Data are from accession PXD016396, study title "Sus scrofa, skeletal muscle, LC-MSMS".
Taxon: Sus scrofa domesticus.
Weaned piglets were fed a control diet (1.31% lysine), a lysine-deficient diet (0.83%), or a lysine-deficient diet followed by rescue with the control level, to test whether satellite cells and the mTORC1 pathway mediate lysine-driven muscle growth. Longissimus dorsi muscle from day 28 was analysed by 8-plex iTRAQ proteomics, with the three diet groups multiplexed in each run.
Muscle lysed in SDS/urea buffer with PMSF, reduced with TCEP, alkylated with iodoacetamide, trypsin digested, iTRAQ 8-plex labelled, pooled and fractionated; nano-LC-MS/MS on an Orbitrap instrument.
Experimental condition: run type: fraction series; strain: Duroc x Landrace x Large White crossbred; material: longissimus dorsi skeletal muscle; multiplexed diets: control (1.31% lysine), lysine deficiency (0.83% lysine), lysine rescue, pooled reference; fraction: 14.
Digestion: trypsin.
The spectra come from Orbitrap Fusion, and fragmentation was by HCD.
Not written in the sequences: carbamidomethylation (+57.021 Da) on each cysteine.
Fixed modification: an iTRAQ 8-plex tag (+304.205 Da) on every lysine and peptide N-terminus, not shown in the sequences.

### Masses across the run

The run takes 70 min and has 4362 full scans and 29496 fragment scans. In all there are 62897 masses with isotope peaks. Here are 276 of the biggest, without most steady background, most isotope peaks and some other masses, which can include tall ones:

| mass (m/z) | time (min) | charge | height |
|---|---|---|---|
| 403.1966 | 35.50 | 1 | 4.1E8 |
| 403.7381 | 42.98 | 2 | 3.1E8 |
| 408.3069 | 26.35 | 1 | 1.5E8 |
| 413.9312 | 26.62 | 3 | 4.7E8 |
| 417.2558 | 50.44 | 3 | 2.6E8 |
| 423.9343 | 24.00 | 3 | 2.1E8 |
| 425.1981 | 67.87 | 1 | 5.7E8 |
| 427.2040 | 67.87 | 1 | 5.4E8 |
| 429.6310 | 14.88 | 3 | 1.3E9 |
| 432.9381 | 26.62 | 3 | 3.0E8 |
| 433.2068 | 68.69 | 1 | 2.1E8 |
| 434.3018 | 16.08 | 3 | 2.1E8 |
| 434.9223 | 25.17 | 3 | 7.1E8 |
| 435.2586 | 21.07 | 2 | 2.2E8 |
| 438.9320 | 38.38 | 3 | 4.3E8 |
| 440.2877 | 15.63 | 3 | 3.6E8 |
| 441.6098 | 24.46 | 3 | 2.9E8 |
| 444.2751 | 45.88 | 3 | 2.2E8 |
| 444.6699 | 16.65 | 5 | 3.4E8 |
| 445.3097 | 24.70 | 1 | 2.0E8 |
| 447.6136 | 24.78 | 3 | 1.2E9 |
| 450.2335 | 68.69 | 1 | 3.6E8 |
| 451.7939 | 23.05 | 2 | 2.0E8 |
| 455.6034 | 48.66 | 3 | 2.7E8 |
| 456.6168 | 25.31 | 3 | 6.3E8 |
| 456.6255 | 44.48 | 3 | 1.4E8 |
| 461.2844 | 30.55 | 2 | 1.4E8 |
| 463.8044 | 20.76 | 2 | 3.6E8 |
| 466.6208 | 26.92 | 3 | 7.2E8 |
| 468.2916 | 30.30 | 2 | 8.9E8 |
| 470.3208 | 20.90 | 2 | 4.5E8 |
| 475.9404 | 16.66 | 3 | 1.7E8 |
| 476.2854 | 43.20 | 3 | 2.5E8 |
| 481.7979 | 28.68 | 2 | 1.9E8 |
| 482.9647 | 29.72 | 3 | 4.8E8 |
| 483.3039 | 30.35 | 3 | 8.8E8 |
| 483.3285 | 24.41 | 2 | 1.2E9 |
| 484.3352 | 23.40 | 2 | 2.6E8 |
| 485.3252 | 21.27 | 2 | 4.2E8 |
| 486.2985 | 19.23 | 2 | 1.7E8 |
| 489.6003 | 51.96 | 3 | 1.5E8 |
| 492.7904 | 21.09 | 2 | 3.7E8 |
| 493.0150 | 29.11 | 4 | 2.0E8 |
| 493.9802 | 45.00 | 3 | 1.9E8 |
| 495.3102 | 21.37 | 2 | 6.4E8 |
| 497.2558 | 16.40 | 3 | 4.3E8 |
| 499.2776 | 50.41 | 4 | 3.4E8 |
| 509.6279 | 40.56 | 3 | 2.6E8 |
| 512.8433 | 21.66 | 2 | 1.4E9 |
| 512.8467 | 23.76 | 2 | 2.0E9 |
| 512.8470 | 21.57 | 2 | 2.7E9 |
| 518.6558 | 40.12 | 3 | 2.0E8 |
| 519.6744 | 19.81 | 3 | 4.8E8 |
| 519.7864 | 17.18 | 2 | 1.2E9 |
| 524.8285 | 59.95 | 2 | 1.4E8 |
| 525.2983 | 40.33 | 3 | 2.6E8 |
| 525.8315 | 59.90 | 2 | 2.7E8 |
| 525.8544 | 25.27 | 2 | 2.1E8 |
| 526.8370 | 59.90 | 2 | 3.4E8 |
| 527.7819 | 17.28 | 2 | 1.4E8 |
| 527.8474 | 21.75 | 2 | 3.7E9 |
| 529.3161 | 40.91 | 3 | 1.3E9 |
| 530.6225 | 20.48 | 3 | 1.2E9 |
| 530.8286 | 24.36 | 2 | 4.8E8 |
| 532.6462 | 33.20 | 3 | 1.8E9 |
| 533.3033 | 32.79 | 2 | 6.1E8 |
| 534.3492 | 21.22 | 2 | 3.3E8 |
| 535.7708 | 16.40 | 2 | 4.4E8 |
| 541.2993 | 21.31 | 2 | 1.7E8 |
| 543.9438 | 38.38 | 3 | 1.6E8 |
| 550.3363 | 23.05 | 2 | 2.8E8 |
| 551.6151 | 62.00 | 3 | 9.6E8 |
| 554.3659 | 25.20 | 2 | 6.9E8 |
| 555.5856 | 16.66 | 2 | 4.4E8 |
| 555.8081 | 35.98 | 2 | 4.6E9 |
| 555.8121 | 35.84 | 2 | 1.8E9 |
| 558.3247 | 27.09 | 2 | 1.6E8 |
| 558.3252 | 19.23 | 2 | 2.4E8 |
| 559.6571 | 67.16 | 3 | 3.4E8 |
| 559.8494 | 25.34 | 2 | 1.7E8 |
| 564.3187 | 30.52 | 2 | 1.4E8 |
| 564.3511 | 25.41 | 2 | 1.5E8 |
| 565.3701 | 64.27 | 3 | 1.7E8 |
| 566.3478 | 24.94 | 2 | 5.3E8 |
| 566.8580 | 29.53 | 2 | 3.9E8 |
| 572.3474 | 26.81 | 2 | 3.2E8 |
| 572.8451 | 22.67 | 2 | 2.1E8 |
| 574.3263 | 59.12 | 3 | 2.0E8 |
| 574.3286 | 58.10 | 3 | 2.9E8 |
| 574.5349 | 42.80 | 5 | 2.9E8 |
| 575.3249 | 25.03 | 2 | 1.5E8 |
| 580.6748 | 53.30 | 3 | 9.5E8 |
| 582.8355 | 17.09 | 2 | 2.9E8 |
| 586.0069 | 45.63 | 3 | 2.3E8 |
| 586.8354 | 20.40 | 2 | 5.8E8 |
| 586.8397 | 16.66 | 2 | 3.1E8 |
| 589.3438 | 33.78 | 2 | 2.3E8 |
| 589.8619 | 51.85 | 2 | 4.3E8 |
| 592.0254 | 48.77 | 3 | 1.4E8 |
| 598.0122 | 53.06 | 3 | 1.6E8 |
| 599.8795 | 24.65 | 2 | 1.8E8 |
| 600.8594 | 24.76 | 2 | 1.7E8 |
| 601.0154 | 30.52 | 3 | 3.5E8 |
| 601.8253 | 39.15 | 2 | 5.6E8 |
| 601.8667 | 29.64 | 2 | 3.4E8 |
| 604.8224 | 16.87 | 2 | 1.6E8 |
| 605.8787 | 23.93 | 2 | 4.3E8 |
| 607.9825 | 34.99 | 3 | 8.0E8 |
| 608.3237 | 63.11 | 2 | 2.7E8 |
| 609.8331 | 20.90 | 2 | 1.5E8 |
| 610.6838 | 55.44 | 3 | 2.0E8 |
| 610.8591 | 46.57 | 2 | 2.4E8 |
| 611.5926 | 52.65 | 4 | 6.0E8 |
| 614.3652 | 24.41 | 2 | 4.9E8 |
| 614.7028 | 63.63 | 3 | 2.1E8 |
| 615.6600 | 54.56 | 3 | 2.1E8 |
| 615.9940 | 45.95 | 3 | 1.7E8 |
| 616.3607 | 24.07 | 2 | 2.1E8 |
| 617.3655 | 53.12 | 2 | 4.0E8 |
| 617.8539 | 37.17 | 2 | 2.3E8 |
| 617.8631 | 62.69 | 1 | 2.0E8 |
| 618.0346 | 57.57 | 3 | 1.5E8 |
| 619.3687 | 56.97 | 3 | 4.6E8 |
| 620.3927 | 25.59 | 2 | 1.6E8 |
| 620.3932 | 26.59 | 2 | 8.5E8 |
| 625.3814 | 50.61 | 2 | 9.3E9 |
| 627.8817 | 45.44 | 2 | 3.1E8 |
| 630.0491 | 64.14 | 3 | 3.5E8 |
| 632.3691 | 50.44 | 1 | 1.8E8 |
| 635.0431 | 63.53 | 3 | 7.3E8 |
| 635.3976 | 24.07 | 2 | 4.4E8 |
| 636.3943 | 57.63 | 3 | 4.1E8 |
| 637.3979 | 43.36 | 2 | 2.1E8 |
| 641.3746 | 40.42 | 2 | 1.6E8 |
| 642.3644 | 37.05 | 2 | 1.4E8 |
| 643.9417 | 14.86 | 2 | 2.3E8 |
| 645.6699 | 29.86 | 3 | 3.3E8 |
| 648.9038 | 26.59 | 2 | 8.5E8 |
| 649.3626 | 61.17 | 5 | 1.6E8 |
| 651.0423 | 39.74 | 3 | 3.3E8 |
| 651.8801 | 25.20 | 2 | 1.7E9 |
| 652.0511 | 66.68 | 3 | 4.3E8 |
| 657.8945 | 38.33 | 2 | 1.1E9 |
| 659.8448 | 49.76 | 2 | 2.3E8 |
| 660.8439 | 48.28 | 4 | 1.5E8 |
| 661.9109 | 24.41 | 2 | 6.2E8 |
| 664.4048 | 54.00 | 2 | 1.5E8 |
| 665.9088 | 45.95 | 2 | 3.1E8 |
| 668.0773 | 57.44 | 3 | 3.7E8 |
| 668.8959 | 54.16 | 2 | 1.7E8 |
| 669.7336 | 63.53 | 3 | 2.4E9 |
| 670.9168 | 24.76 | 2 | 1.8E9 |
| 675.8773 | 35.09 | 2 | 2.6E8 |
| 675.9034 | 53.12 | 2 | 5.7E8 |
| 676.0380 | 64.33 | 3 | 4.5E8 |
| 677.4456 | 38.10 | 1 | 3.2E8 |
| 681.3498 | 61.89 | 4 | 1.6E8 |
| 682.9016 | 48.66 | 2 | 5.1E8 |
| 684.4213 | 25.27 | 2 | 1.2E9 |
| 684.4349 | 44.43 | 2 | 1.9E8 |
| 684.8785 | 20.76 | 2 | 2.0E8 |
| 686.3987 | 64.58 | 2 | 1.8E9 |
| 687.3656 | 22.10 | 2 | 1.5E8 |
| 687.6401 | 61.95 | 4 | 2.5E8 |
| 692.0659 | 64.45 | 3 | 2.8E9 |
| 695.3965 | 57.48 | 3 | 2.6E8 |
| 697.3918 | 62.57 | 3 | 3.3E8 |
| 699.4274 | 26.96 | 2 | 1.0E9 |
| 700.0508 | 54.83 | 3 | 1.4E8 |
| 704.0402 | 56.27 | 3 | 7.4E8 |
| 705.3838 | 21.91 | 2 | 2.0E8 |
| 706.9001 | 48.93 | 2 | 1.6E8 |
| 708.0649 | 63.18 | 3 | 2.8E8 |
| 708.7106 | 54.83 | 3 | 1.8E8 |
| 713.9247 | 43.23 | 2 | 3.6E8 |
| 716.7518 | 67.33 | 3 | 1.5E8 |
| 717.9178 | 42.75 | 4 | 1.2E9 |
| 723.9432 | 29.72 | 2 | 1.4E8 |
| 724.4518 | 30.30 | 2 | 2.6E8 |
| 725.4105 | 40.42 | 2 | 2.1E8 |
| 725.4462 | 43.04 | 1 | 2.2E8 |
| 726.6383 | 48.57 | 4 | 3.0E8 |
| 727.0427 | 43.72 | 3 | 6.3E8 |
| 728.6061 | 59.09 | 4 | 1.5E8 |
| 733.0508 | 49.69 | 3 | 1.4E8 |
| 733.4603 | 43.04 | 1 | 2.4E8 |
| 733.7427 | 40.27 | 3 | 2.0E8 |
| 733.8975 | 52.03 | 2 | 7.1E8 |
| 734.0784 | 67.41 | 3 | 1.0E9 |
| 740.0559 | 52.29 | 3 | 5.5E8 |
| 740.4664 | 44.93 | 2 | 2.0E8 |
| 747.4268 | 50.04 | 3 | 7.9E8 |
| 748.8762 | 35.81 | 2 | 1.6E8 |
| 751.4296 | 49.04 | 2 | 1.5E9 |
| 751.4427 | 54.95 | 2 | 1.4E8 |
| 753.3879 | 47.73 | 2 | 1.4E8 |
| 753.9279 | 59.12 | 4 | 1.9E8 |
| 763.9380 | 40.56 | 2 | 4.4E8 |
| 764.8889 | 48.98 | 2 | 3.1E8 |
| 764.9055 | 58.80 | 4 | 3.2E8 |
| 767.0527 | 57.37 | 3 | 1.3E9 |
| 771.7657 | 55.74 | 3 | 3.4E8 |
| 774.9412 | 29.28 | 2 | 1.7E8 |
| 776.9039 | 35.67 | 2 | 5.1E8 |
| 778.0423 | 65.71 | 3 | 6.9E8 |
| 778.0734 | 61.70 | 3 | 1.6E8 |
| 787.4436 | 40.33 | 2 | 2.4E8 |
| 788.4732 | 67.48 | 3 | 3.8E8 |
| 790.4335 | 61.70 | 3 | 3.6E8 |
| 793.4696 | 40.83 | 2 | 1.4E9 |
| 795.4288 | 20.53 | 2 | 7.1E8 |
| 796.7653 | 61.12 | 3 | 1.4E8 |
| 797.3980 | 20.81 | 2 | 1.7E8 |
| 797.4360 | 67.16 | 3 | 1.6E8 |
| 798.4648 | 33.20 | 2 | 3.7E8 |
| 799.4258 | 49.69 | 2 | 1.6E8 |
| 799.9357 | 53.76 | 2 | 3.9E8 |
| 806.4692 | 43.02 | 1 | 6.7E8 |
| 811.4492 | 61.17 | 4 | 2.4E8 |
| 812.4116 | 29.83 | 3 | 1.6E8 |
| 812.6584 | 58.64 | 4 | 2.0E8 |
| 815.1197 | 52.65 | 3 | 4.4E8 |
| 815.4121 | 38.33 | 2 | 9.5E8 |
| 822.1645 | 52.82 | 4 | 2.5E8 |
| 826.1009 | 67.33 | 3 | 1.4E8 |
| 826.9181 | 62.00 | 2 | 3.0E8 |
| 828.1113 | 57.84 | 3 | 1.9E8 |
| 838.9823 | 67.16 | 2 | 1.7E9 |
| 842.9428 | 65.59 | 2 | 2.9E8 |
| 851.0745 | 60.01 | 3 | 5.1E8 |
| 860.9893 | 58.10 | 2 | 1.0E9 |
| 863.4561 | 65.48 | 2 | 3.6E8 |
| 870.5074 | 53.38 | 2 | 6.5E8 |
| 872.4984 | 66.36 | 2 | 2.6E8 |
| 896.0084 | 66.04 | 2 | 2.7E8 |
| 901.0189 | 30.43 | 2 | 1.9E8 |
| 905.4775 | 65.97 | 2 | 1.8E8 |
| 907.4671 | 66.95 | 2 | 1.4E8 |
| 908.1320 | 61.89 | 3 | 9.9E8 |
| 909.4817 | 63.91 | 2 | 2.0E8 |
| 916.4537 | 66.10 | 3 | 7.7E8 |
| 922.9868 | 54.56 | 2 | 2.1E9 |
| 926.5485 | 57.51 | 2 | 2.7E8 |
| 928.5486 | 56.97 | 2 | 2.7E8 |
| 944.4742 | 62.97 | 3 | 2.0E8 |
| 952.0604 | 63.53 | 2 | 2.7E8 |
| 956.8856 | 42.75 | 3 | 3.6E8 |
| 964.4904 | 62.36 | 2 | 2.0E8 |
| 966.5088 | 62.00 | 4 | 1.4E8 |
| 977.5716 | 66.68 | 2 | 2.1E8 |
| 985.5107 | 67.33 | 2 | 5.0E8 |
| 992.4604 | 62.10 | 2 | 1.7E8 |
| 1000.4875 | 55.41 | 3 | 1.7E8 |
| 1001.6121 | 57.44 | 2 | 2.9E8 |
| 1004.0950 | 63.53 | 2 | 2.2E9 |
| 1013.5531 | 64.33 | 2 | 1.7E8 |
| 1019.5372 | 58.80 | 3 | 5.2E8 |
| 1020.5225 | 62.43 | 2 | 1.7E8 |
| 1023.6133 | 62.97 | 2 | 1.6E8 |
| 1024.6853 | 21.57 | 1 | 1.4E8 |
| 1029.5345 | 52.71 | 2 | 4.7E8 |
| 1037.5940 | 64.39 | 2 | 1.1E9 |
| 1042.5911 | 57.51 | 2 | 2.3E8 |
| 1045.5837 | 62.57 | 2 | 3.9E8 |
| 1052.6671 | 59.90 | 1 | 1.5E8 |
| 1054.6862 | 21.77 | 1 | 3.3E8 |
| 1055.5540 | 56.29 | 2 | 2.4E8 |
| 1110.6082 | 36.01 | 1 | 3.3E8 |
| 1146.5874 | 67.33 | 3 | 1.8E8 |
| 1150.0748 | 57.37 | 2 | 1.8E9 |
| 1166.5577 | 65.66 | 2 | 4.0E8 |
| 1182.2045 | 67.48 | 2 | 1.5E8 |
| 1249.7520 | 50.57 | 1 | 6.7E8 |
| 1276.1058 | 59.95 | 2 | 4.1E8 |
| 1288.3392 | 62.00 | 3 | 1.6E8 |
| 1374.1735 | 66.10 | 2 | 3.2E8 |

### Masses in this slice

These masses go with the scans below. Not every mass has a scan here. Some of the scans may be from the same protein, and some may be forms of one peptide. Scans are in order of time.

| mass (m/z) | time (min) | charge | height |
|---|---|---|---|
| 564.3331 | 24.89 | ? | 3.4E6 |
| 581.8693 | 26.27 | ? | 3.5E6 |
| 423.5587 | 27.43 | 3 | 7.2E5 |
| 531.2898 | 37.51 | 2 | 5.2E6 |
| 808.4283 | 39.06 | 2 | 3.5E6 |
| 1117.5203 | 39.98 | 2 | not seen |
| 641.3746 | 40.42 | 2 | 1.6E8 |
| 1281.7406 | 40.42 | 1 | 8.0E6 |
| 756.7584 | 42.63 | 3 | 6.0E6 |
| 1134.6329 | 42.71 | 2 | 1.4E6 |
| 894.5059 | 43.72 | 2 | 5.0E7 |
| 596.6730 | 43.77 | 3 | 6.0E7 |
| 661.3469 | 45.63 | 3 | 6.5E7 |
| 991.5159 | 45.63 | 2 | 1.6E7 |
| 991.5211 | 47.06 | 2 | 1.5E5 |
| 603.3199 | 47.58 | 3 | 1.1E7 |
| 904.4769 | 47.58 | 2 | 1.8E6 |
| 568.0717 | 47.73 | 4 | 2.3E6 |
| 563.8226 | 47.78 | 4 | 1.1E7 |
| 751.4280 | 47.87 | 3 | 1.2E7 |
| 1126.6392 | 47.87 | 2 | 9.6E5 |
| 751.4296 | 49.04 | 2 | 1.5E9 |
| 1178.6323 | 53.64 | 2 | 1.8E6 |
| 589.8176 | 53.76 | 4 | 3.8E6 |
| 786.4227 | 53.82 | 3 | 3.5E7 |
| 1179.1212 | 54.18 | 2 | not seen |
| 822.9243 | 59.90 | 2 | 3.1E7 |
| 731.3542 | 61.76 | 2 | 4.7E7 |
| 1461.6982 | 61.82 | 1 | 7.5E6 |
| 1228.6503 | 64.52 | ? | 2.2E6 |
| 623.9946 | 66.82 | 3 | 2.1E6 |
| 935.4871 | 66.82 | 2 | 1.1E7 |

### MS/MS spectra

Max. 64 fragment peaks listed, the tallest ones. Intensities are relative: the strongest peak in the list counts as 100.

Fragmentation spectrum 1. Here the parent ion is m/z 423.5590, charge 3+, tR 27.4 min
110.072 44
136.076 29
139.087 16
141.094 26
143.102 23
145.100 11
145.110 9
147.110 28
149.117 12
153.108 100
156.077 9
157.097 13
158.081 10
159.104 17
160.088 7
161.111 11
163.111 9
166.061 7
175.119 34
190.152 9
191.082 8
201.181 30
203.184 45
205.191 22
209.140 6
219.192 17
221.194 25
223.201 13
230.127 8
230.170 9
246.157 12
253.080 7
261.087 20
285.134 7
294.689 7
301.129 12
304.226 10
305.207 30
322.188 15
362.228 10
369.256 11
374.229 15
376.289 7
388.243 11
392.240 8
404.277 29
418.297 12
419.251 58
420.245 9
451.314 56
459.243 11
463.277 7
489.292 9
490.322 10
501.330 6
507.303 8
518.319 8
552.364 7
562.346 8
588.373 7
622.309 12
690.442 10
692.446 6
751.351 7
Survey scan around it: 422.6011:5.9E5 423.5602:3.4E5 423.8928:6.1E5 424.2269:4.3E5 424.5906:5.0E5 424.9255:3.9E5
Peak labels: 175.119 y1 +R, 322.188 y2 +F, 459.243 y3 +H, 230.127 y3^2+, 622.309 y4 +Y, 751.351 y5 +E, 419.251 b1 +N, 518.319 b2 +V, 490.322 a2, 110.072 immonium H, 136.076 immonium Y
Putative IDs:
1. NVEYHFR - 0.99
Source protein: Titin (A0A480SN35)

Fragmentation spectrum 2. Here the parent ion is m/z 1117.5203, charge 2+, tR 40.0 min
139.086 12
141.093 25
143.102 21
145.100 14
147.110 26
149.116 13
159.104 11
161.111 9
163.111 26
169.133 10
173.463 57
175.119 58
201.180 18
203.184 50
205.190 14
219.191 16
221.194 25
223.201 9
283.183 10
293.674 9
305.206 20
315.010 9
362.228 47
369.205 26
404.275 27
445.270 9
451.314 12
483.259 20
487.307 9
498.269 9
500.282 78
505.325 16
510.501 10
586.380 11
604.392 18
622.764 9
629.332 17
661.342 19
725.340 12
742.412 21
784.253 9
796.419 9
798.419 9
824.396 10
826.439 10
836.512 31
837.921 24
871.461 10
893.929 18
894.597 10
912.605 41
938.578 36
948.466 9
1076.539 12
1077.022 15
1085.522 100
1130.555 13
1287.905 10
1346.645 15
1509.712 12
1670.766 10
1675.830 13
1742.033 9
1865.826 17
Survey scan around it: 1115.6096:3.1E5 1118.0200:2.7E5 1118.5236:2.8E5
Peak labels: 175.119 y1 +R, 500.282 y4 +PVE, 629.332 y5 +E, 742.412 y6 +I, 871.461 y7 +E, 1130.555 y10 +STA, 1346.645 y12 +SE, 1509.712 y13 +Y, 362.228 b1 +G, 725.340 b4 +M[Oxidation]SE, 483.259 y4-NH3, 445.270 b2-CH4SO, 661.342 b4-CH4SO, 1670.766 b13-CH4SO, 1085.522 p-CH4SO^2+
Putative IDs:
1. GM[Oxidation]SEYSESTAEIEPVER - 0.99
Source protein: Titin (A0A480SN35)

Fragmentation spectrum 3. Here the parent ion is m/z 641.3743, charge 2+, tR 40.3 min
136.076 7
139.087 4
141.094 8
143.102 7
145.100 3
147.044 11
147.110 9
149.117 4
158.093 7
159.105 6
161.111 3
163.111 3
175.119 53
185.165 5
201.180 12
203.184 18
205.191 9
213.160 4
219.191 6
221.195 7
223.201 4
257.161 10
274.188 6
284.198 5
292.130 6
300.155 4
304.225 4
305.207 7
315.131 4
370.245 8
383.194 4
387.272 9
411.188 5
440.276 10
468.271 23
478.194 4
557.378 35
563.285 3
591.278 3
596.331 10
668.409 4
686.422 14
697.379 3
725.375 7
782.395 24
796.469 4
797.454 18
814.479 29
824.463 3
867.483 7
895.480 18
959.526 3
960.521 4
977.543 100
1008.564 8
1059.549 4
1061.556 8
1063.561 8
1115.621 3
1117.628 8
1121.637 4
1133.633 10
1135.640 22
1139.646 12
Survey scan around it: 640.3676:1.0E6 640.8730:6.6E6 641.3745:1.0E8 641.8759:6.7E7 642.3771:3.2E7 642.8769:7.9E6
Peak labels: 175.119 y1 +R, 274.188 y2 +V, 387.272 y3 +L, 557.378 y5 +GI, 686.422 y6 +E, 814.479 y7 +Q, 468.271 b1 +Y, 596.331 b2 +Q, 725.375 b3 +E, 782.395 b4 +G, 895.480 b5 +I, 1008.564 b6 +L, 158.093 y1-NH3, 257.161 y2-NH3, 370.245 y3-NH3, 668.409 y6-H2O, 796.469 y7-H2O, 797.454 y7-NH3, 440.276 a1, 697.379 a3, 867.483 a5, 185.165 internal-LV-CO, 213.160 internal-LV, 284.198 internal-GIL, 300.155 internal-EGI, 315.131 internal-QEG, 136.076 immonium Y
Putative IDs:
1. YQEGILVR - 0.99
Source protein: Titin (A0A480SN35)

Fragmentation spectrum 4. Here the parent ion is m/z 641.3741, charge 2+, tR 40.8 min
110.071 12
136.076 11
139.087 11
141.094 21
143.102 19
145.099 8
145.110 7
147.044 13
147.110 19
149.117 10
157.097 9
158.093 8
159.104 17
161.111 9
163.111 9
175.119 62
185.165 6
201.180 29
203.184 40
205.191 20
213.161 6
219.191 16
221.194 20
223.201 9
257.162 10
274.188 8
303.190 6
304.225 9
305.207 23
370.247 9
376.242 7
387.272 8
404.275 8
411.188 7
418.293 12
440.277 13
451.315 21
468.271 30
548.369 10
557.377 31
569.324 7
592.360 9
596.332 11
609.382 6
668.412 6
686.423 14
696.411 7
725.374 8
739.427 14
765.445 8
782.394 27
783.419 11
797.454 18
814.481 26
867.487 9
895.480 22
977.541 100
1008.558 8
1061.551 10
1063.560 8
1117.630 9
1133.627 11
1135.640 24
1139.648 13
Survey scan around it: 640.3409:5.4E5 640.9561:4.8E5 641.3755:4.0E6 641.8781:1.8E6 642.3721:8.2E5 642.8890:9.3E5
The same precursor as scan 3 and at about the same time. Shared peaks include that scan's b5, b6, y1, y2, y3, y5, y6 and y7.
Peak labels: 175.119 y1 +R, 274.188 y2 +V, 387.272 y3 +L, 557.377 y5 +GI, 686.423 y6 +E, 814.481 y7 +Q, 468.271 b1 +Y, 596.332 b2 +Q, 725.374 b3 +E, 782.394 b4 +G, 895.480 b5 +I, 1008.558 b6 +L, 158.093 y1-NH3, 257.162 y2-NH3, 370.247 y3-NH3, 668.412 y6-H2O, 797.454 y7-NH3, 440.277 a1, 867.487 a5, 136.076 immonium Y
Putative IDs:
1. YQEGILVR - 0.99
Source protein: Titin (A0A480SN35)

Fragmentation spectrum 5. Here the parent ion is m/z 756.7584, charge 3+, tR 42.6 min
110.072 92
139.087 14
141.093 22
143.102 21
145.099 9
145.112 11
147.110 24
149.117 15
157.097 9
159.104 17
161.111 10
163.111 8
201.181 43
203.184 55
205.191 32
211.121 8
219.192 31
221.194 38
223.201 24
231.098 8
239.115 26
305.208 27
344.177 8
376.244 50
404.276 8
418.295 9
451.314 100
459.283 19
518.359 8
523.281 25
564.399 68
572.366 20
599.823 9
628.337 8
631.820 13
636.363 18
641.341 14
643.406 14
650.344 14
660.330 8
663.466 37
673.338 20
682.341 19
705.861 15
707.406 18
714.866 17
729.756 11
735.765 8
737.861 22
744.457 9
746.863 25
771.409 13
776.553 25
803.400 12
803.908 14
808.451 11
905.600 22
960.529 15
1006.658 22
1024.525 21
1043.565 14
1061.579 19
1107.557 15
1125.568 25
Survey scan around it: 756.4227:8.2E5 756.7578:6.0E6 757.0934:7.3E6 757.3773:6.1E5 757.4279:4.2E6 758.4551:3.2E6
Peak labels: 451.314 y1 +K, 564.399 y2 +I, 663.466 y3 +V, 776.553 y4 +L, 905.600 y5 +E, 1006.658 y6 +T, 376.244 b1 +A, 523.281 b2 +M[Oxidation], 636.363 b3 +I, 707.406 b4 +A, 808.451 b5 +T, 1024.525 b7 +SE, 1125.568 b8 +T, 631.820 b9^2+ +H, 682.341 b10^2+ +T, 746.863 b11^2+ +E, 803.400 b12^2+ +L, 459.283 b2-CH4SO, 572.366 b3-CH4SO, 643.406 b4-CH4SO, 744.457 b5-CH4SO, 960.529 b7-CH4SO, 1061.579 b8-CH4SO, 1107.557 b8-H2O, 673.338 b10-H2O^2+, 737.861 b11-H2O^2+, 231.098 internal-ET, 239.115 internal-TH, 344.177 internal-TEL, 110.072 immonium H, 305.208 whole tag, 803.908 b12^2+ iso1
Putative IDs:
1. AM[Oxidation]IATSETHTELVIK - 0.99
Source protein: Titin (A0A480SN35)

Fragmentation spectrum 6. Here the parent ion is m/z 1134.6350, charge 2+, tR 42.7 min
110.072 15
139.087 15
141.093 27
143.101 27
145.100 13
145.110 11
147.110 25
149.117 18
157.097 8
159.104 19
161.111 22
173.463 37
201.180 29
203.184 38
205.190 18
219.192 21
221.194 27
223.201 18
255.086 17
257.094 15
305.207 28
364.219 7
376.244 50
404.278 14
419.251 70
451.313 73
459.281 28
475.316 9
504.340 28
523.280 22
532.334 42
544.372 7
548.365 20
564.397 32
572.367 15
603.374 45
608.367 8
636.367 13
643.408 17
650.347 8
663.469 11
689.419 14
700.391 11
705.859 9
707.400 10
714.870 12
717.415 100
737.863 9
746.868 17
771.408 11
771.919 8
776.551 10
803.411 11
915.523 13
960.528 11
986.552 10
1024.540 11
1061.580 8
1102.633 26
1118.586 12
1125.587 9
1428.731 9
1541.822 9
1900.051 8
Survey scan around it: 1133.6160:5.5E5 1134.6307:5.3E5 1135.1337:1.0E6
Same neutral mass as scan 5, in a different charge state and at about the same time. Shared peaks include scan 5's b7, b8, b11^2+, b12^2+, y1, y2, y3 and y4.
Peak labels: 451.313 y1 +K, 564.397 y2 +I, 663.469 y3 +V, 776.551 y4 +L, 572.367 y7^2+ +HTE, 376.244 b1 +A, 523.280 b2 +M[Oxidation], 636.367 b3 +I, 707.400 b4 +A, 1024.540 b7 +TSE, 1125.587 b8 +T, 746.868 b11^2+ +HTE, 803.411 b12^2+ +L, 643.408 b4-CH4SO, 960.528 b7-CH4SO, 1061.580 b8-CH4SO, 737.863 b11-H2O^2+, 608.367 a3, 1102.633 p-CH4SO^2+, 110.072 immonium H
Putative IDs:
1. AM[Oxidation]IATSETHTELVIK - 0.99
Source protein: Titin (A0A480SN35)

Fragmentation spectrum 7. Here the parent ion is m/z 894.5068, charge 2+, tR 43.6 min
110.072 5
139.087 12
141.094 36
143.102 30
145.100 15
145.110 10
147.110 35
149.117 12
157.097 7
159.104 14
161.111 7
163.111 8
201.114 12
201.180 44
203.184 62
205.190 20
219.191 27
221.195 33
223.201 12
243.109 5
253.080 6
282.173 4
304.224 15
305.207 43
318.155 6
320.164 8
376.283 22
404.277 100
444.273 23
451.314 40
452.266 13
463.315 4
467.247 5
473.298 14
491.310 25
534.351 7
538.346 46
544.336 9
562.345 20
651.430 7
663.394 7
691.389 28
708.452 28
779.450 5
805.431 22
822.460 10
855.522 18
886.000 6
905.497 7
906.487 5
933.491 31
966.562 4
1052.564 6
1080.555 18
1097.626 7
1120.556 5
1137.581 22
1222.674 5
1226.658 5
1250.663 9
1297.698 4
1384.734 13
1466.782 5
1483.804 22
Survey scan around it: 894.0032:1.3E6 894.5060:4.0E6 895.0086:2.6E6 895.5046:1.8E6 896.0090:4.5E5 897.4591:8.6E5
Peak labels: 451.314 y1 +K, 538.346 y2 +S, 651.430 y3 +I, 708.452 y4 +G, 855.522 y5 +F, 1097.626 y7 +NQ, 1226.658 y8 +E, 1297.698 y9 +A, 1384.734 y10 +S, 404.277 b1 +V, 491.310 b2 +S, 562.345 b3 +A, 691.389 b4 +E, 805.431 b5 +N, 933.491 b6 +Q, 1080.555 b7 +F, 1137.581 b8 +G, 1250.663 b9 +I, 966.562 y6-NH3, 473.298 b2-H2O, 544.336 b3-H2O, 1120.556 b8-NH3, 376.283 a1, 463.315 a2, 534.351 a3, 663.394 a4, 905.497 a6, 1052.564 a7, 886.000 p-NH3^2+, 243.109 internal-NQ
Putative IDs:
1. VSAENQFGISK - 0.99
Source protein: Titin (A0A480SN35)

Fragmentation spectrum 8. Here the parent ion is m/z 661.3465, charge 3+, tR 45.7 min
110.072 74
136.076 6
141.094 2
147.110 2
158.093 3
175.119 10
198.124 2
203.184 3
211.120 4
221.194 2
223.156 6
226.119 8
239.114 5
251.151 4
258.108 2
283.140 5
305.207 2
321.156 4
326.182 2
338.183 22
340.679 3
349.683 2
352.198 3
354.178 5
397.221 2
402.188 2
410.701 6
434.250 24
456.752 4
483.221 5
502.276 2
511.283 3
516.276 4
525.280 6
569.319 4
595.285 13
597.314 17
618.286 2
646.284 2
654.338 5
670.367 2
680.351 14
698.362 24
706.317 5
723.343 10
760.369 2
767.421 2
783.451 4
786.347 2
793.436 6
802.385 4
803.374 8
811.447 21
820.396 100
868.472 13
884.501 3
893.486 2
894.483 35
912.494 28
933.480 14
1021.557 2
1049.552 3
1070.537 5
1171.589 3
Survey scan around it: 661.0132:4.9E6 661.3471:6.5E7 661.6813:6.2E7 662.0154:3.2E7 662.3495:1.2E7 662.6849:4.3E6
Peak labels: 175.119 y1 +R, 338.183 y2 +Y, 595.285 y5 +GAE, 723.343 y6 +Q, 820.396 y7 +P, 410.701 y7^2+, 933.480 y8 +L, 1070.537 y9 +H, 1171.589 y10 +T, 434.250 b1 +E, 597.314 b2 +Y, 698.362 b3 +T, 811.447 b4 +L, 912.494 b5 +T, 1049.552 b6 +H, 525.280 b6^2+, 158.093 y1-NH3, 321.156 y2-NH3, 706.317 y6-NH3, 802.385 y7-H2O, 803.374 y7-NH3, 402.188 y7-NH3^2+, 680.351 b3-H2O, 793.436 b4-H2O, 894.483 b5-H2O, 516.276 b6-H2O^2+, 569.319 a2, 670.367 a3, 783.451 a4, 884.501 a5, 1021.557 a6, 198.124 internal-PQ-CO, 211.120 internal-TH-CO, 223.156 internal-HL-CO, 226.119 internal-PQ, 239.114 internal-TH, 251.151 internal-HL, 258.108 internal-GAE, 283.140 internal-PQG, 352.198 internal-LTH, 354.178 internal-PQGA, 483.221 internal-PQGAE, 646.284 internal-PQGAEY, 110.072 immonium H, 136.076 immonium Y
Putative IDs:
1. EYTLTHLPQGAEYR - 0.99
Source protein: Titin (A0A480SN35)

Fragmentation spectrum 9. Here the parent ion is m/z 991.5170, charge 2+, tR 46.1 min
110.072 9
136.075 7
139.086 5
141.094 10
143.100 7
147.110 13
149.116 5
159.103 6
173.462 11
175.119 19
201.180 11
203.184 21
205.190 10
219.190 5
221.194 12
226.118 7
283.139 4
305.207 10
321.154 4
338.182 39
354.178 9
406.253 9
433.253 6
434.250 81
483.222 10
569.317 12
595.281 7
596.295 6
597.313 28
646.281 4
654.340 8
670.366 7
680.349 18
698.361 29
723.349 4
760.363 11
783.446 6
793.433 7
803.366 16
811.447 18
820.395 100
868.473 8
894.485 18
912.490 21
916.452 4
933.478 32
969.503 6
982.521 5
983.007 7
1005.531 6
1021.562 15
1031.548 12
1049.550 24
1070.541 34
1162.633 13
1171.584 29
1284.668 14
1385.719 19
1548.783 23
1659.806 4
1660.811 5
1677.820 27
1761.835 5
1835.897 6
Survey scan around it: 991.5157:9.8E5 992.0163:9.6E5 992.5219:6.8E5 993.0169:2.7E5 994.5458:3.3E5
Same neutral mass as scan 8, at another charge and at about the same time. Recurring here: scan 8's y1, y2, y5, y6, y7, y8, y9 and y10.
Peak labels: 175.119 y1 +R, 338.182 y2 +Y, 595.281 y5 +GAE, 723.349 y6 +Q, 820.395 y7 +P, 933.478 y8 +L, 1070.541 y9 +H, 1171.584 y10 +T, 1284.668 y11 +L, 1385.719 y12 +T, 1548.783 y13 +Y, 434.250 b1 +E, 597.313 b2 +Y, 698.361 b3 +T, 811.447 b4 +L, 912.490 b5 +T, 1049.550 b6 +H, 1162.633 b7 +L, 321.154 y2-NH3, 803.366 y7-NH3, 916.452 y8-NH3, 680.349 b3-H2O, 793.433 b4-H2O, 894.485 b5-H2O, 1031.548 b6-H2O, 406.253 a1, 569.317 a2, 670.366 a3, 1021.562 a6, 982.521 p-H2O^2+, 983.007 p-NH3^2+, 226.118 internal-PQ, 283.139 internal-PQG, 354.178 internal-PQGA, 483.222 internal-PQGAE, 646.281 internal-PQGAEY, 110.072 immonium H, 136.075 immonium Y
Putative IDs:
1. EYTLTHLPQGAEYR - 0.99
Source protein: Titin (A0A480SN35)

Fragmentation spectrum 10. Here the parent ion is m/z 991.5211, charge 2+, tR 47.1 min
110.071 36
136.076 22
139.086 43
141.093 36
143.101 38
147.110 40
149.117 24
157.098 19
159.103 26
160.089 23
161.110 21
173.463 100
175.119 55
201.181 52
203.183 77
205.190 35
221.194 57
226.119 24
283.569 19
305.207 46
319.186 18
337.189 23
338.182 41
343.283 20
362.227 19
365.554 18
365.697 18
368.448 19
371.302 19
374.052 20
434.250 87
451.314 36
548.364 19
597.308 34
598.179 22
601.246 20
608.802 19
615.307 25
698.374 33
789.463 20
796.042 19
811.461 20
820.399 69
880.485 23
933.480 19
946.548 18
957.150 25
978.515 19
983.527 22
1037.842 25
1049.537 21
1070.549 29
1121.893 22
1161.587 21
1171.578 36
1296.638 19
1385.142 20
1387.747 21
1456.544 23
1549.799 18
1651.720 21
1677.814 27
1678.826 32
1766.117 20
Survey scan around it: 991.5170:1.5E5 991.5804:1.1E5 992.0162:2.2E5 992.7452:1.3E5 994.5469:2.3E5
The same precursor as scan 9. Shared peaks include scan 9's b4, b6, y1, y2, y7, y8, y9 and y10.
Peak labels: 175.119 y1 +R, 338.182 y2 +Y, 820.399 y7, 933.480 y8 +L, 1070.549 y9 +H, 1171.578 y10 +T, 434.250 b1 +E, 597.308 b2 +Y, 698.374 b3 +T, 811.461 b4 +L, 1049.537 b6 +TH, 1387.747 b9 +LPQ, 110.071 immonium H, 136.076 immonium Y
Putative IDs:
1. EYTLTHLPQGAEYR - 0.99
Source protein: Titin (A0A480SN35)

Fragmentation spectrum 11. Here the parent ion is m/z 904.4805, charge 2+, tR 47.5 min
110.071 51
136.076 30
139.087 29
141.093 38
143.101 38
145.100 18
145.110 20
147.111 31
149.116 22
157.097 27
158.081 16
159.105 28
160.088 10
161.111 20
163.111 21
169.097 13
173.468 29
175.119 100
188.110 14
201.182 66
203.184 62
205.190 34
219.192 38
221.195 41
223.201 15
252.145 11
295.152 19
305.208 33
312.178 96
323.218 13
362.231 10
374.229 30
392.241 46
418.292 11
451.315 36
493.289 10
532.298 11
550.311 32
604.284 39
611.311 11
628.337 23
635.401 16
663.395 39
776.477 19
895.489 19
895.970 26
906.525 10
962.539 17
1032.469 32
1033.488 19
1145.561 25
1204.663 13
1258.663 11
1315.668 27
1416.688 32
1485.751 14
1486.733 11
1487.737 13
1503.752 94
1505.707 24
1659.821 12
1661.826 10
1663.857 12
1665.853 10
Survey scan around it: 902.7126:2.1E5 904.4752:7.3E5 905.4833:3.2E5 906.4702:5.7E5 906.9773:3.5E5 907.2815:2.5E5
Peak labels: 175.119 y1 +R, 312.178 y2 +H, 604.284 y4 +YE, 1032.469 y8, 1145.561 y9 +I, 1258.663 y10 +L, 1315.668 y11 +G, 1416.688 y12 +T, 392.241 b1 +S, 493.289 b2 +T, 550.311 b3 +G, 663.395 b4 +L, 776.477 b5 +I, 962.539 b7 +EG, 1204.663 b9 +LE, 295.152 y2-NH3, 532.298 b3-H2O, 635.401 a4, 895.489 p-H2O^2+, 895.970 p-NH3^2+, 110.071 immonium H, 136.076 immonium Y
Putative IDs:
1. STGLIEGLEYEHR - 0.99
Source protein: Titin (A0A480SN35)

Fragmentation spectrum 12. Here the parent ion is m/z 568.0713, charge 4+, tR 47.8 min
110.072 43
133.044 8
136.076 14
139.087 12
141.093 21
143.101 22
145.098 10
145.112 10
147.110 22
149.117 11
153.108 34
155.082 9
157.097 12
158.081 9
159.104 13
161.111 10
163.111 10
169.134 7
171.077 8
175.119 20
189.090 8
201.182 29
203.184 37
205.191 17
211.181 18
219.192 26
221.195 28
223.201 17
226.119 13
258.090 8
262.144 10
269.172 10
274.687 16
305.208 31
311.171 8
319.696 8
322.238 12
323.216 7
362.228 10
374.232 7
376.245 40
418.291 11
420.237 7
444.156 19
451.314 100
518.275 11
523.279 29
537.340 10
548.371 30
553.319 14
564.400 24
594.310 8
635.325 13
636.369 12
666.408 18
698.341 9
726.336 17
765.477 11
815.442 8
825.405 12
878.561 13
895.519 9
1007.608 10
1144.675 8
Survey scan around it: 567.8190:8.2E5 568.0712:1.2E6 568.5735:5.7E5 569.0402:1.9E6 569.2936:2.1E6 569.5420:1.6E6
Peak labels: 451.314 y1 +K, 564.400 y2 +I, 376.245 b1 +A, 523.279 b2 +M[Oxidation], 636.369 b3 +I, 110.072 immonium H, 305.208 whole tag
Putative IDs:
1. AM[Oxidation]IATSETHTELVIK via the M+1 peak - 0.50
Source protein: Titin (A0A480SN35), if the peptide is right

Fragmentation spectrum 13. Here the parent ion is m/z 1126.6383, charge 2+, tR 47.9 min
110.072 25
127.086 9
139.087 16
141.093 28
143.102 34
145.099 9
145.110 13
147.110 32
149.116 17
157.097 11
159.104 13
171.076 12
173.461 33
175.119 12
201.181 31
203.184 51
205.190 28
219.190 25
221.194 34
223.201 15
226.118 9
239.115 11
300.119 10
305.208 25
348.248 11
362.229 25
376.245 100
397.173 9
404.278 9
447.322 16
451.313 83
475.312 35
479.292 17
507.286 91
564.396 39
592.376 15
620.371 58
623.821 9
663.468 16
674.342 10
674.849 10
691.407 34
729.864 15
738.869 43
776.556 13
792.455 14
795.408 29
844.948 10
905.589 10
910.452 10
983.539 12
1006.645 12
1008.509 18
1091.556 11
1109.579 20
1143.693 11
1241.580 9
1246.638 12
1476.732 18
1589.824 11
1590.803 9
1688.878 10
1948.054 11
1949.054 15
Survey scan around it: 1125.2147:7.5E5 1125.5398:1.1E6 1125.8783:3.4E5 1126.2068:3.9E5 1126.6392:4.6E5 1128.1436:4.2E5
Relative to scan 5, this peptide measures about 15.99 Da lighter. The peaks in common include that scan's b1, y1, y2, y3, y4, y5 and y6. Shifted by that mass: that scan's b2 to 507.286, b3 to 620.371, b4 to 691.407, b5 to 792.455, b8 to 1109.579.
Peak labels: 451.313 y1 +K, 564.396 y2 +I, 663.468 y3 +V, 776.556 y4 +L, 905.589 y5 +E, 1006.645 y6 +T, 1143.693 y7 +H, 376.245 b1 +A, 507.286 b2 +M, 620.371 b3 +I, 691.407 b4 +A, 792.455 b5 +T, 1109.579 b8 +SET, 1246.638 b9 +H, 623.821 b9^2+, 674.342 b10^2+ +T, 1476.732 b11 +E, 738.869 b11^2+, 1589.824 b12 +L, 795.408 b12^2+, 1688.878 b13 +V, 844.948 b13^2+, 1091.556 b8-H2O, 729.864 b11-H2O^2+, 348.248 a1, 479.292 a2, 592.376 a3, 239.115 internal-TH, 110.072 immonium H, 674.849 b10^2+ iso1
Putative IDs:
1. AMIATSETHTELVIK - 0.99
Source protein: Titin (A0A480SN35)

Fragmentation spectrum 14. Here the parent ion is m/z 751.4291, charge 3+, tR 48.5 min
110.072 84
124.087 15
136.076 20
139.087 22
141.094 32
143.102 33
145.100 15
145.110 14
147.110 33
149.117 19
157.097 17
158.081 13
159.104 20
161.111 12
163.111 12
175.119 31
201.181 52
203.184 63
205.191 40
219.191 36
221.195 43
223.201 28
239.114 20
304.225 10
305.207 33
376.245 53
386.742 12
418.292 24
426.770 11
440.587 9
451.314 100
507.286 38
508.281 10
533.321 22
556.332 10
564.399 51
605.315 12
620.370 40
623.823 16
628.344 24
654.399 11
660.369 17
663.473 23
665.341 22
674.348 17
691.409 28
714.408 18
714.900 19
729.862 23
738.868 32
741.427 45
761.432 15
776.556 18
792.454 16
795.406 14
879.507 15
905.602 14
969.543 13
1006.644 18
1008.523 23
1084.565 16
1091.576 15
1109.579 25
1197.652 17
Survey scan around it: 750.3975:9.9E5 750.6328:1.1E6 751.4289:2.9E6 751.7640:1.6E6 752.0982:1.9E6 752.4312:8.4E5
The same neutral mass as scan 13, at another charge. The peaks in common include that scan's b11^2+, b12^2+, y1, y2, y3, y4, y5 and y6.
Peak labels: 451.314 y1 +K, 564.399 y2 +I, 663.473 y3 +V, 776.556 y4 +L, 905.602 y5 +E, 1006.644 y6 +T, 376.245 b1 +A, 507.286 b2 +M, 620.370 b3 +I, 691.409 b4 +A, 792.454 b5 +T, 879.507 b6 +S, 1008.523 b7 +E, 1109.579 b8 +T, 623.823 b9^2+ +H, 674.348 b10^2+ +T, 738.868 b11^2+ +E, 795.406 b12^2+ +L, 1091.576 b8-H2O, 665.341 b10-H2O^2+, 729.862 b11-H2O^2+, 239.114 internal-TH, 110.072 immonium H
Putative IDs:
1. AMIATSETHTELVIK - 0.99
Source protein: Titin (A0A480SN35)

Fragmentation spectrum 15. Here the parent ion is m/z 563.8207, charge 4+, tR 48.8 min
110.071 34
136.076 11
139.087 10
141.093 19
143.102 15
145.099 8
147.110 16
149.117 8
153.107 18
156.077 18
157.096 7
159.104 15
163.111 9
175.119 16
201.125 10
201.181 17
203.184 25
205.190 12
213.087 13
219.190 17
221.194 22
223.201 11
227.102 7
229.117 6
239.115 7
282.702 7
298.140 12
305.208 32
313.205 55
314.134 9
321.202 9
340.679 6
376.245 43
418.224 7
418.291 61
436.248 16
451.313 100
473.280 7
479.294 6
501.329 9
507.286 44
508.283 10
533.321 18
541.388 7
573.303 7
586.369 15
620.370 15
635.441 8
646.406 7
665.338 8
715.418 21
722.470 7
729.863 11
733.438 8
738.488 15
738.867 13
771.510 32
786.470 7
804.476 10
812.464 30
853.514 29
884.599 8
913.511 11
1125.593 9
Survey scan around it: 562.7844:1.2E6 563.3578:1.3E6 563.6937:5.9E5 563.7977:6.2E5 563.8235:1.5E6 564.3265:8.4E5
Same neutral mass as scan 13, in a different charge state. Shared peaks include that scan's b1, b2, b3, b11^2+ and y1.
Peak labels: 451.313 y1 +K, 282.702 y2^2+ +I, 376.245 b1 +A, 507.286 b2 +M, 620.370 b3 +I, 738.867 b11^2+, 665.338 b10-H2O^2+, 729.863 b11-H2O^2+, 479.294 a2, 110.071 immonium H, 305.208 whole tag
Putative IDs:
1. AMIATSETHTELVIK - 0.90
Source protein: Titin (A0A480SN35)

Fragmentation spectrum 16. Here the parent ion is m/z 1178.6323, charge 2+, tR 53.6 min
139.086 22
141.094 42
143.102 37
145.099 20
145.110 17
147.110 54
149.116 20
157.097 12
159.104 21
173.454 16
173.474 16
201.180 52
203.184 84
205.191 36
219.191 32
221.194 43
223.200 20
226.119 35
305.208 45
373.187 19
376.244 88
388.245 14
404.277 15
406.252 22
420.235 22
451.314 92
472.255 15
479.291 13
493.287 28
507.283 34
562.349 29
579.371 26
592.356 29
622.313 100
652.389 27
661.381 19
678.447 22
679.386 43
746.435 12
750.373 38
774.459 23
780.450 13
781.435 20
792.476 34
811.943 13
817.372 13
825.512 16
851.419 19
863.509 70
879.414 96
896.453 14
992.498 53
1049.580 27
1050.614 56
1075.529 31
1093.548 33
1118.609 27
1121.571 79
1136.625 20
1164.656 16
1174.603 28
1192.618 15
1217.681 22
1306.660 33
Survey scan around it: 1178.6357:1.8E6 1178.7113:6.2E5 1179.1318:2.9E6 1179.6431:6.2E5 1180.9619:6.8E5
Peak labels: 451.314 y1 +K, 652.389 y4 +GGS, 781.435 y5 +E, 896.453 y6 +D, 1121.571 y8 +PQ, 406.252 b1 +T, 493.287 b2 +S, 592.356 b3 +V, 679.386 b4 +S, 792.476 b5 +L, 863.509 b6 +A, 1049.580 b7 +W, 1136.625 b8 +S, 879.414 y6-NH3, 661.381 b4-H2O, 774.459 b5-H2O, 1118.609 b8-H2O, 1217.681 b9-H2O, 373.187 internal-WSV, 305.208 whole tag
Putative IDs:
1. TSVSLAWSVPQDEGGSK - 0.99
Source protein: Titin (A0A480SN35)
Likely also present: AMDQEITVNPQFVQK, charge 2, m/z 1178.64; its peaks: 507.283 b2, 579.371 y2, 622.313 b3, 750.373 b4, 825.512 y4, 992.498 b6, 1050.614 y6, 1093.548 b7, 1164.656 y7

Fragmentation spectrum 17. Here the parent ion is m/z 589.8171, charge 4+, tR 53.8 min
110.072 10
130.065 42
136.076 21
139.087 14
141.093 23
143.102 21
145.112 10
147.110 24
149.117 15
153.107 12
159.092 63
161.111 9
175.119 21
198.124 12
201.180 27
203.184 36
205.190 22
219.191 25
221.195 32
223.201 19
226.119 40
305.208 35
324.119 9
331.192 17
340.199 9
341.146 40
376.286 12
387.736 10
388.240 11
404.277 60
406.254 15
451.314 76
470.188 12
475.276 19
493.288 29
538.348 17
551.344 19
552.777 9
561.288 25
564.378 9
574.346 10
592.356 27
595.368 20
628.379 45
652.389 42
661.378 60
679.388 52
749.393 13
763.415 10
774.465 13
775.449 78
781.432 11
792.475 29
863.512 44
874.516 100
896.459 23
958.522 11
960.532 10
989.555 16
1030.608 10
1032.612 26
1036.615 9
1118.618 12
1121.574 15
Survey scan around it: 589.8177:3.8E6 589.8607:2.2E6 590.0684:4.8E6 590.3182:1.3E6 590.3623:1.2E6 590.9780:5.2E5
Same neutral mass as scan 16, in a different charge state and at about the same time. Recurring here: scan 16's b4, b5, b6, y1, y4, y5, y6 and y8.
Peak labels: 451.314 y1 +K, 538.348 y2 +S, 595.368 y3 +G, 652.389 y4 +G, 781.432 y5 +E, 896.459 y6 +D, 1121.574 y8 +PQ, 561.288 y8^2+, 406.254 b1 +T, 493.288 b2 +S, 592.356 b3 +V, 679.388 b4 +S, 792.475 b5 +L, 863.512 b6 +A, 763.415 y5-H2O, 552.777 y8-NH3^2+, 475.276 b2-H2O, 574.346 b3-H2O, 661.378 b4-H2O, 774.465 b5-H2O, 1118.618 b8-H2O, 341.146 internal-PQD, 470.188 internal-PQDE, 159.092 immonium W
Putative IDs:
1. TSVSLAWSVPQDEGGSK - 0.99
Source protein: Titin (A0A480SN35)

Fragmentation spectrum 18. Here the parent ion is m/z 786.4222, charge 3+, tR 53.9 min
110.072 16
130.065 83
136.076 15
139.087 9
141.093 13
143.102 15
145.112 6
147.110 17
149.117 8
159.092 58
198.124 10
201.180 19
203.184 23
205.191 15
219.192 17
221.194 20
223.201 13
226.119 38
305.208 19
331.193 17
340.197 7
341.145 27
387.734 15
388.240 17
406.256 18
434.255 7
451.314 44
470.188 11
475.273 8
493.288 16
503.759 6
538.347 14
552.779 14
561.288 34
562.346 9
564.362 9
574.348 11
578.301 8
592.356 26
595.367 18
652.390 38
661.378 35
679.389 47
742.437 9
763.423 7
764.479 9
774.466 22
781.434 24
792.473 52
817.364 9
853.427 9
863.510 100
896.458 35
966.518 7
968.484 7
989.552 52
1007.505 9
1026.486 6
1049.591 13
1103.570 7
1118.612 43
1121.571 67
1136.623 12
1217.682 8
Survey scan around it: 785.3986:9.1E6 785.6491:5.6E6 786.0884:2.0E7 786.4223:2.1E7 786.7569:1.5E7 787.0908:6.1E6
Peak labels: 451.314 y1 +K, 538.347 y2 +S, 595.367 y3 +G, 652.390 y4 +G, 781.434 y5 +E, 896.458 y6 +D, 1121.571 y8 +PQ, 561.288 y8^2+, 406.256 b1 +T, 493.288 b2 +S, 592.356 b3 +V, 679.389 b4 +S, 792.473 b5 +L, 863.510 b6 +A, 1049.591 b7 +W, 1136.623 b8 +S, 763.423 y5-H2O, 503.759 y7-H2O^2+, 1103.570 y8-H2O, 552.779 y8-NH3^2+, 475.273 b2-H2O, 574.348 b3-H2O, 661.378 b4-H2O, 774.466 b5-H2O, 1118.612 b8-H2O, 1217.682 b9-H2O, 564.362 a3, 764.479 a5, 198.124 internal-PQ-CO, 226.119 internal-PQ, 341.145 internal-PQD, 470.188 internal-PQDE, 159.092 immonium W
Putative IDs:
1. TSVSLAWSVPQDEGGSK via the M+1 peak - 0.99
Source protein: Titin (A0A480SN35)

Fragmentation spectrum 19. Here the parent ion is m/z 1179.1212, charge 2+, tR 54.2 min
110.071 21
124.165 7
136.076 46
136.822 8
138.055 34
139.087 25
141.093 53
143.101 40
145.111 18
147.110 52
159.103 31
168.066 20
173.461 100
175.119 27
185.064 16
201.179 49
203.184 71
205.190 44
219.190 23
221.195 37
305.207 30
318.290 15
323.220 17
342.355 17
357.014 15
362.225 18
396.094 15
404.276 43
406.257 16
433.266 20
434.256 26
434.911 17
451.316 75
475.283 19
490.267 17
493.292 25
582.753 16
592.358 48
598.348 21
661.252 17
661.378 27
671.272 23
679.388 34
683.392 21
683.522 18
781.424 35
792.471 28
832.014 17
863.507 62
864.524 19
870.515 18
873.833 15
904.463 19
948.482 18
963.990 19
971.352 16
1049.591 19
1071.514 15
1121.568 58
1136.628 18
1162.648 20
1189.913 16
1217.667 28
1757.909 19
Peak labels: 451.316 y1 +K, 781.424 y5, 1121.568 y8 +PQD, 406.257 b1 +T, 493.292 b2 +S, 592.358 b3 +V, 679.388 b4 +S, 792.471 b5 +L, 863.507 b6 +A, 1049.591 b7 +W, 1136.628 b8 +S, 475.283 b2-H2O, 661.378 b4-H2O, 1217.667 b9-H2O
Putative IDs:
1. TSVSLAWSVPQDEGGSK via the M+1 peak - 0.98
Source protein: Titin (A0A480SN35)

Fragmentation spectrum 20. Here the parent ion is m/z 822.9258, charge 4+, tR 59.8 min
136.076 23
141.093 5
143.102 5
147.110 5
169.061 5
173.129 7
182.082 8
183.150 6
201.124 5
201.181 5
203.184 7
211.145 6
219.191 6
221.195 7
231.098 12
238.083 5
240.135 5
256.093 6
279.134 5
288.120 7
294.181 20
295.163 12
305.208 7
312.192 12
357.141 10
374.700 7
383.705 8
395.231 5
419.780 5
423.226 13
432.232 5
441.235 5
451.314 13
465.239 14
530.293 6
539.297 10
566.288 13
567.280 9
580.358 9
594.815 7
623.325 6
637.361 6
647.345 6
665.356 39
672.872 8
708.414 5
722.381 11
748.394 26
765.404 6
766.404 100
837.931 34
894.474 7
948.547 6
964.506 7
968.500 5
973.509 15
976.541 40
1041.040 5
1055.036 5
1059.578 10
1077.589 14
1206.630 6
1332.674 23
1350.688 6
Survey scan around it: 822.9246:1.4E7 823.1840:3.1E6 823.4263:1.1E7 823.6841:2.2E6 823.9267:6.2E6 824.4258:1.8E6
Peak labels: 451.314 y1 +K, 580.358 y2 +E, 708.414 y3 +Q, 968.500 y5 +EM, 419.780 b2^2+ +TK, 672.872 b6^2+, 837.931 b10^2+, 894.474 b11^2+ +I, 973.509 b13^2+ +TG, 1055.036 b14^2+ +Y, 964.506 b13-H2O^2+, 136.076 immonium Y
Putative IDs:
1. TKPMYDGGTDITGYVLEMQEK - 0.90
Source protein: Titin (A0A480SN35)

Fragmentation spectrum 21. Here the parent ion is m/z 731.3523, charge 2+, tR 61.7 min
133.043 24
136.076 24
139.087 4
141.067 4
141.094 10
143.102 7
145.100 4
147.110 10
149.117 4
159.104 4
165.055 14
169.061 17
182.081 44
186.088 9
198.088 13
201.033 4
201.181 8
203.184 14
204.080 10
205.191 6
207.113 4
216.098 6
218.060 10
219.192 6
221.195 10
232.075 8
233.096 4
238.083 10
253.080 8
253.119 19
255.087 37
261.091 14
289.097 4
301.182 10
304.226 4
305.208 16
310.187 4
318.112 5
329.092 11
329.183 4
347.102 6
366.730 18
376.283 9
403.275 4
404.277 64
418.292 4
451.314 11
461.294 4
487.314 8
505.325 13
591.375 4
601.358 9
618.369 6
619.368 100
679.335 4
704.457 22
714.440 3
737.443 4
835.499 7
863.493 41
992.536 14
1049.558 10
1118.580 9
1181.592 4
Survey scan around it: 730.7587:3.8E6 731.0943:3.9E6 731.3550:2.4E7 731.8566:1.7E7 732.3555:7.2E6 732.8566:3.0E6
Peak labels: 182.081 y1 +Y, 253.119 y2 +A, 404.277 b1 +V, 505.325 b2 +T, 619.368 b3 +N, 863.493 b5 +LM, 992.536 b6 +E, 1049.558 b7 +G, 487.314 b2-H2O, 601.358 b3-H2O, 714.440 b4-H2O, 376.283 a1, 591.375 a3, 835.499 a5, 198.088 internal-TN-H2O, 204.080 internal-CA-CO, 216.098 internal-TN, 218.060 internal-GC, 232.075 internal-CA, 233.096 internal-ME-CO, 261.091 internal-ME, 289.097 internal-GCA, 318.112 internal-MEG, 329.092 internal-EGC-H2O, 329.183 internal-TNL, 347.102 internal-EGC, 133.043 immonium C(cam), 136.076 immonium Y
Putative IDs:
1. VTNLMEGCAY - 0.99
Source protein: Titin (A0A480SN35)

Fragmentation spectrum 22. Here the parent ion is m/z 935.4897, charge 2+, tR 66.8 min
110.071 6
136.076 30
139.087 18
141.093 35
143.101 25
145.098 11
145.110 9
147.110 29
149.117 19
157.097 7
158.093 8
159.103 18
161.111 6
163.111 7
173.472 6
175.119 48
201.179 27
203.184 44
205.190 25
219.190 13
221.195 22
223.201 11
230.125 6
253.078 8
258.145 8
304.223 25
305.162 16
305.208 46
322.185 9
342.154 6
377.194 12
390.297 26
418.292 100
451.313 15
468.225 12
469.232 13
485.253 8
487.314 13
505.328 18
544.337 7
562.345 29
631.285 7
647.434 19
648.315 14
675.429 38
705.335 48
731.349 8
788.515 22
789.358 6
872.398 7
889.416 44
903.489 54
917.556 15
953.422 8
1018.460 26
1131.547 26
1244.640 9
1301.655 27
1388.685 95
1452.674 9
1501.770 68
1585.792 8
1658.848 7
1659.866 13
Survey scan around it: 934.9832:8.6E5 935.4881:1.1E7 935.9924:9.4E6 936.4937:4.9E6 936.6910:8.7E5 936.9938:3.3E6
Peak labels: 175.119 y1 +R, 322.185 y2 +F, 485.253 y3 +Y, 648.315 y4 +Y, 953.422 y7 +GTM[Oxidation], 1452.674 y12, 418.292 b1 +I, 505.328 b2 +S, 562.345 b3 +G, 675.429 b4 +L, 788.515 b5 +I, 917.556 b6 +E, 158.093 y1-NH3, 305.162 y2-NH3, 468.225 y3-NH3, 631.285 y4-NH3, 731.349 y5-CH4SO, 889.416 y7-CH4SO, 1018.460 y8-CH4SO, 1131.547 y9-CH4SO, 1388.685 y12-CH4SO, 487.314 b2-H2O, 544.337 b3-H2O, 390.297 a1, 647.434 a4, 903.489 p-CH4SO^2+, 258.145 internal-SGL, 136.076 immonium Y
Putative IDs:
1. ISGLIEGTM[Oxidation]YYFR - 0.99
Source protein: Titin (A0A480SN35)

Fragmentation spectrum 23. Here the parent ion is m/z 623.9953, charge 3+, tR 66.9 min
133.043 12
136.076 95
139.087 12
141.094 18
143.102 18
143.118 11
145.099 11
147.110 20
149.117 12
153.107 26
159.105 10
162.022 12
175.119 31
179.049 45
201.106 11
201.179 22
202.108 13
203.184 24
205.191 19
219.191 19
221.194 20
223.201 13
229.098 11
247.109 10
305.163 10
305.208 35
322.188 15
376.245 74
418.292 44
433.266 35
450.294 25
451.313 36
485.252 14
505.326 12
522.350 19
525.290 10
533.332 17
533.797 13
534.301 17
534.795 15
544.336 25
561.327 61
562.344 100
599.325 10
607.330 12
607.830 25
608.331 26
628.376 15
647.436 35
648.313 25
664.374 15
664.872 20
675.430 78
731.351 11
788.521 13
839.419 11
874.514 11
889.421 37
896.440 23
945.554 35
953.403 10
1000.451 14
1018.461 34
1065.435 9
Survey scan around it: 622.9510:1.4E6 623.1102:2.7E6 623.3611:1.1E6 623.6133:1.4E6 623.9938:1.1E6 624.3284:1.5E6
The same neutral mass as scan 22, at another charge and at about the same time. Recurring here: that scan's b3, b4, b5, y1, y2, y3, y4 and y7.
Peak labels: 175.119 y1 +R, 322.188 y2 +F, 485.252 y3 +Y, 648.313 y4 +Y, 953.403 y7 +GTM[Oxidation], 418.292 b1 +I, 505.326 b2 +S, 562.344 b3 +G, 675.430 b4 +L, 788.521 b5 +I, 305.163 y2-NH3, 731.351 y5-CH4SO, 889.421 y7-CH4SO, 1018.461 y8-CH4SO, 1065.435 y8-NH3, 544.336 b3-H2O, 647.436 a4, 136.076 immonium Y
Putative IDs:
1. ISGLIEGTM[Oxidation]YYFR - 0.99
Source protein: Titin (A0A480SN35)

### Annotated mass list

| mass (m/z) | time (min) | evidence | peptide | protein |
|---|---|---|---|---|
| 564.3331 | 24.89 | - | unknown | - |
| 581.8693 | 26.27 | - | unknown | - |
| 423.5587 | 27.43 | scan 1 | NVEYHFR | Titin (A0A480SN35) |
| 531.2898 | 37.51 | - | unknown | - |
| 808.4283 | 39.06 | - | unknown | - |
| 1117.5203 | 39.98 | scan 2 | GM[Oxidation]SEYSESTAEIEPVER | Titin (A0A480SN35) |
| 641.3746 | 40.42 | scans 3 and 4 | YQEGILVR | Titin (A0A480SN35) |
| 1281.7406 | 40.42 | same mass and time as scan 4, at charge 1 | YQEGILVR | Titin (A0A480SN35) |
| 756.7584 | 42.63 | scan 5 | AM[Oxidation]IATSETHTELVIK | Titin (A0A480SN35) |
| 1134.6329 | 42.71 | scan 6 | AM[Oxidation]IATSETHTELVIK | Titin (A0A480SN35) |
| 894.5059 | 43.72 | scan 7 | VSAENQFGISK | Titin (A0A480SN35) |
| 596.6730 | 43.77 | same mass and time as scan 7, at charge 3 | VSAENQFGISK | Titin (A0A480SN35) |
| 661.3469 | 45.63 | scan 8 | EYTLTHLPQGAEYR | Titin (A0A480SN35) |
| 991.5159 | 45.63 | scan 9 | EYTLTHLPQGAEYR | Titin (A0A480SN35) |
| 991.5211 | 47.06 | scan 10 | EYTLTHLPQGAEYR | Titin (A0A480SN35) |
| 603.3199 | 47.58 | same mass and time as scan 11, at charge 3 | STGLIEGLEYEHR | Titin (A0A480SN35) |
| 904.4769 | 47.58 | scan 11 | STGLIEGLEYEHR | Titin (A0A480SN35) |
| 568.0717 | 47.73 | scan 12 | AM[Oxidation]IATSETHTELVIK via the M+1 peak (uncertain) | Titin (A0A480SN35), if the peptide is right |
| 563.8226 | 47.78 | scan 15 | AMIATSETHTELVIK | Titin (A0A480SN35) |
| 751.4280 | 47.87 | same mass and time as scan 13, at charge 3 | AMIATSETHTELVIK | Titin (A0A480SN35) |
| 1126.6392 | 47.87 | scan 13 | AMIATSETHTELVIK | Titin (A0A480SN35) |
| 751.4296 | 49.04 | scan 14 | AMIATSETHTELVIK | Titin (A0A480SN35) |
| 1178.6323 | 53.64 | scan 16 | TSVSLAWSVPQDEGGSK | Titin (A0A480SN35) |
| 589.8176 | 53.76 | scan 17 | TSVSLAWSVPQDEGGSK | Titin (A0A480SN35) |
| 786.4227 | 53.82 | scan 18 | TSVSLAWSVPQDEGGSK via the M+1 peak | Titin (A0A480SN35) |
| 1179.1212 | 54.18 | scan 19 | TSVSLAWSVPQDEGGSK via the M+1 peak | Titin (A0A480SN35) |
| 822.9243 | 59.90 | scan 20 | TKPMYDGGTDITGYVLEMQEK | Titin (A0A480SN35) |
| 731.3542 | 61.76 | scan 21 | VTNLMEGCAY | Titin (A0A480SN35) |
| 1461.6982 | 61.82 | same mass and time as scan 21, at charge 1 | VTNLMEGCAY | Titin (A0A480SN35) |
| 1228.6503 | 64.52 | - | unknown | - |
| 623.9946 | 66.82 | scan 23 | ISGLIEGTM[Oxidation]YYFR | Titin (A0A480SN35) |
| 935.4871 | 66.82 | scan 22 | ISGLIEGTM[Oxidation]YYFR | Titin (A0A480SN35) |

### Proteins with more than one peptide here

- Scans 1, 2, 3, 4, 5, 6, 7, 8, 9, 10, 11, 13, 14, 15, 16, 17, 18, 19, 20, 21, 22 and 23: 11 peptides of Titin (A0A480SN35). These scans cover residues 24077-24086, 24138-24158, 24199-24215, 24373-24385, 24768-24780, 24822-24838, 24866-24879, 24917-24924, 24956-24970 and 25070-25087 of its 28113 residues. Scan 12 may belong here too.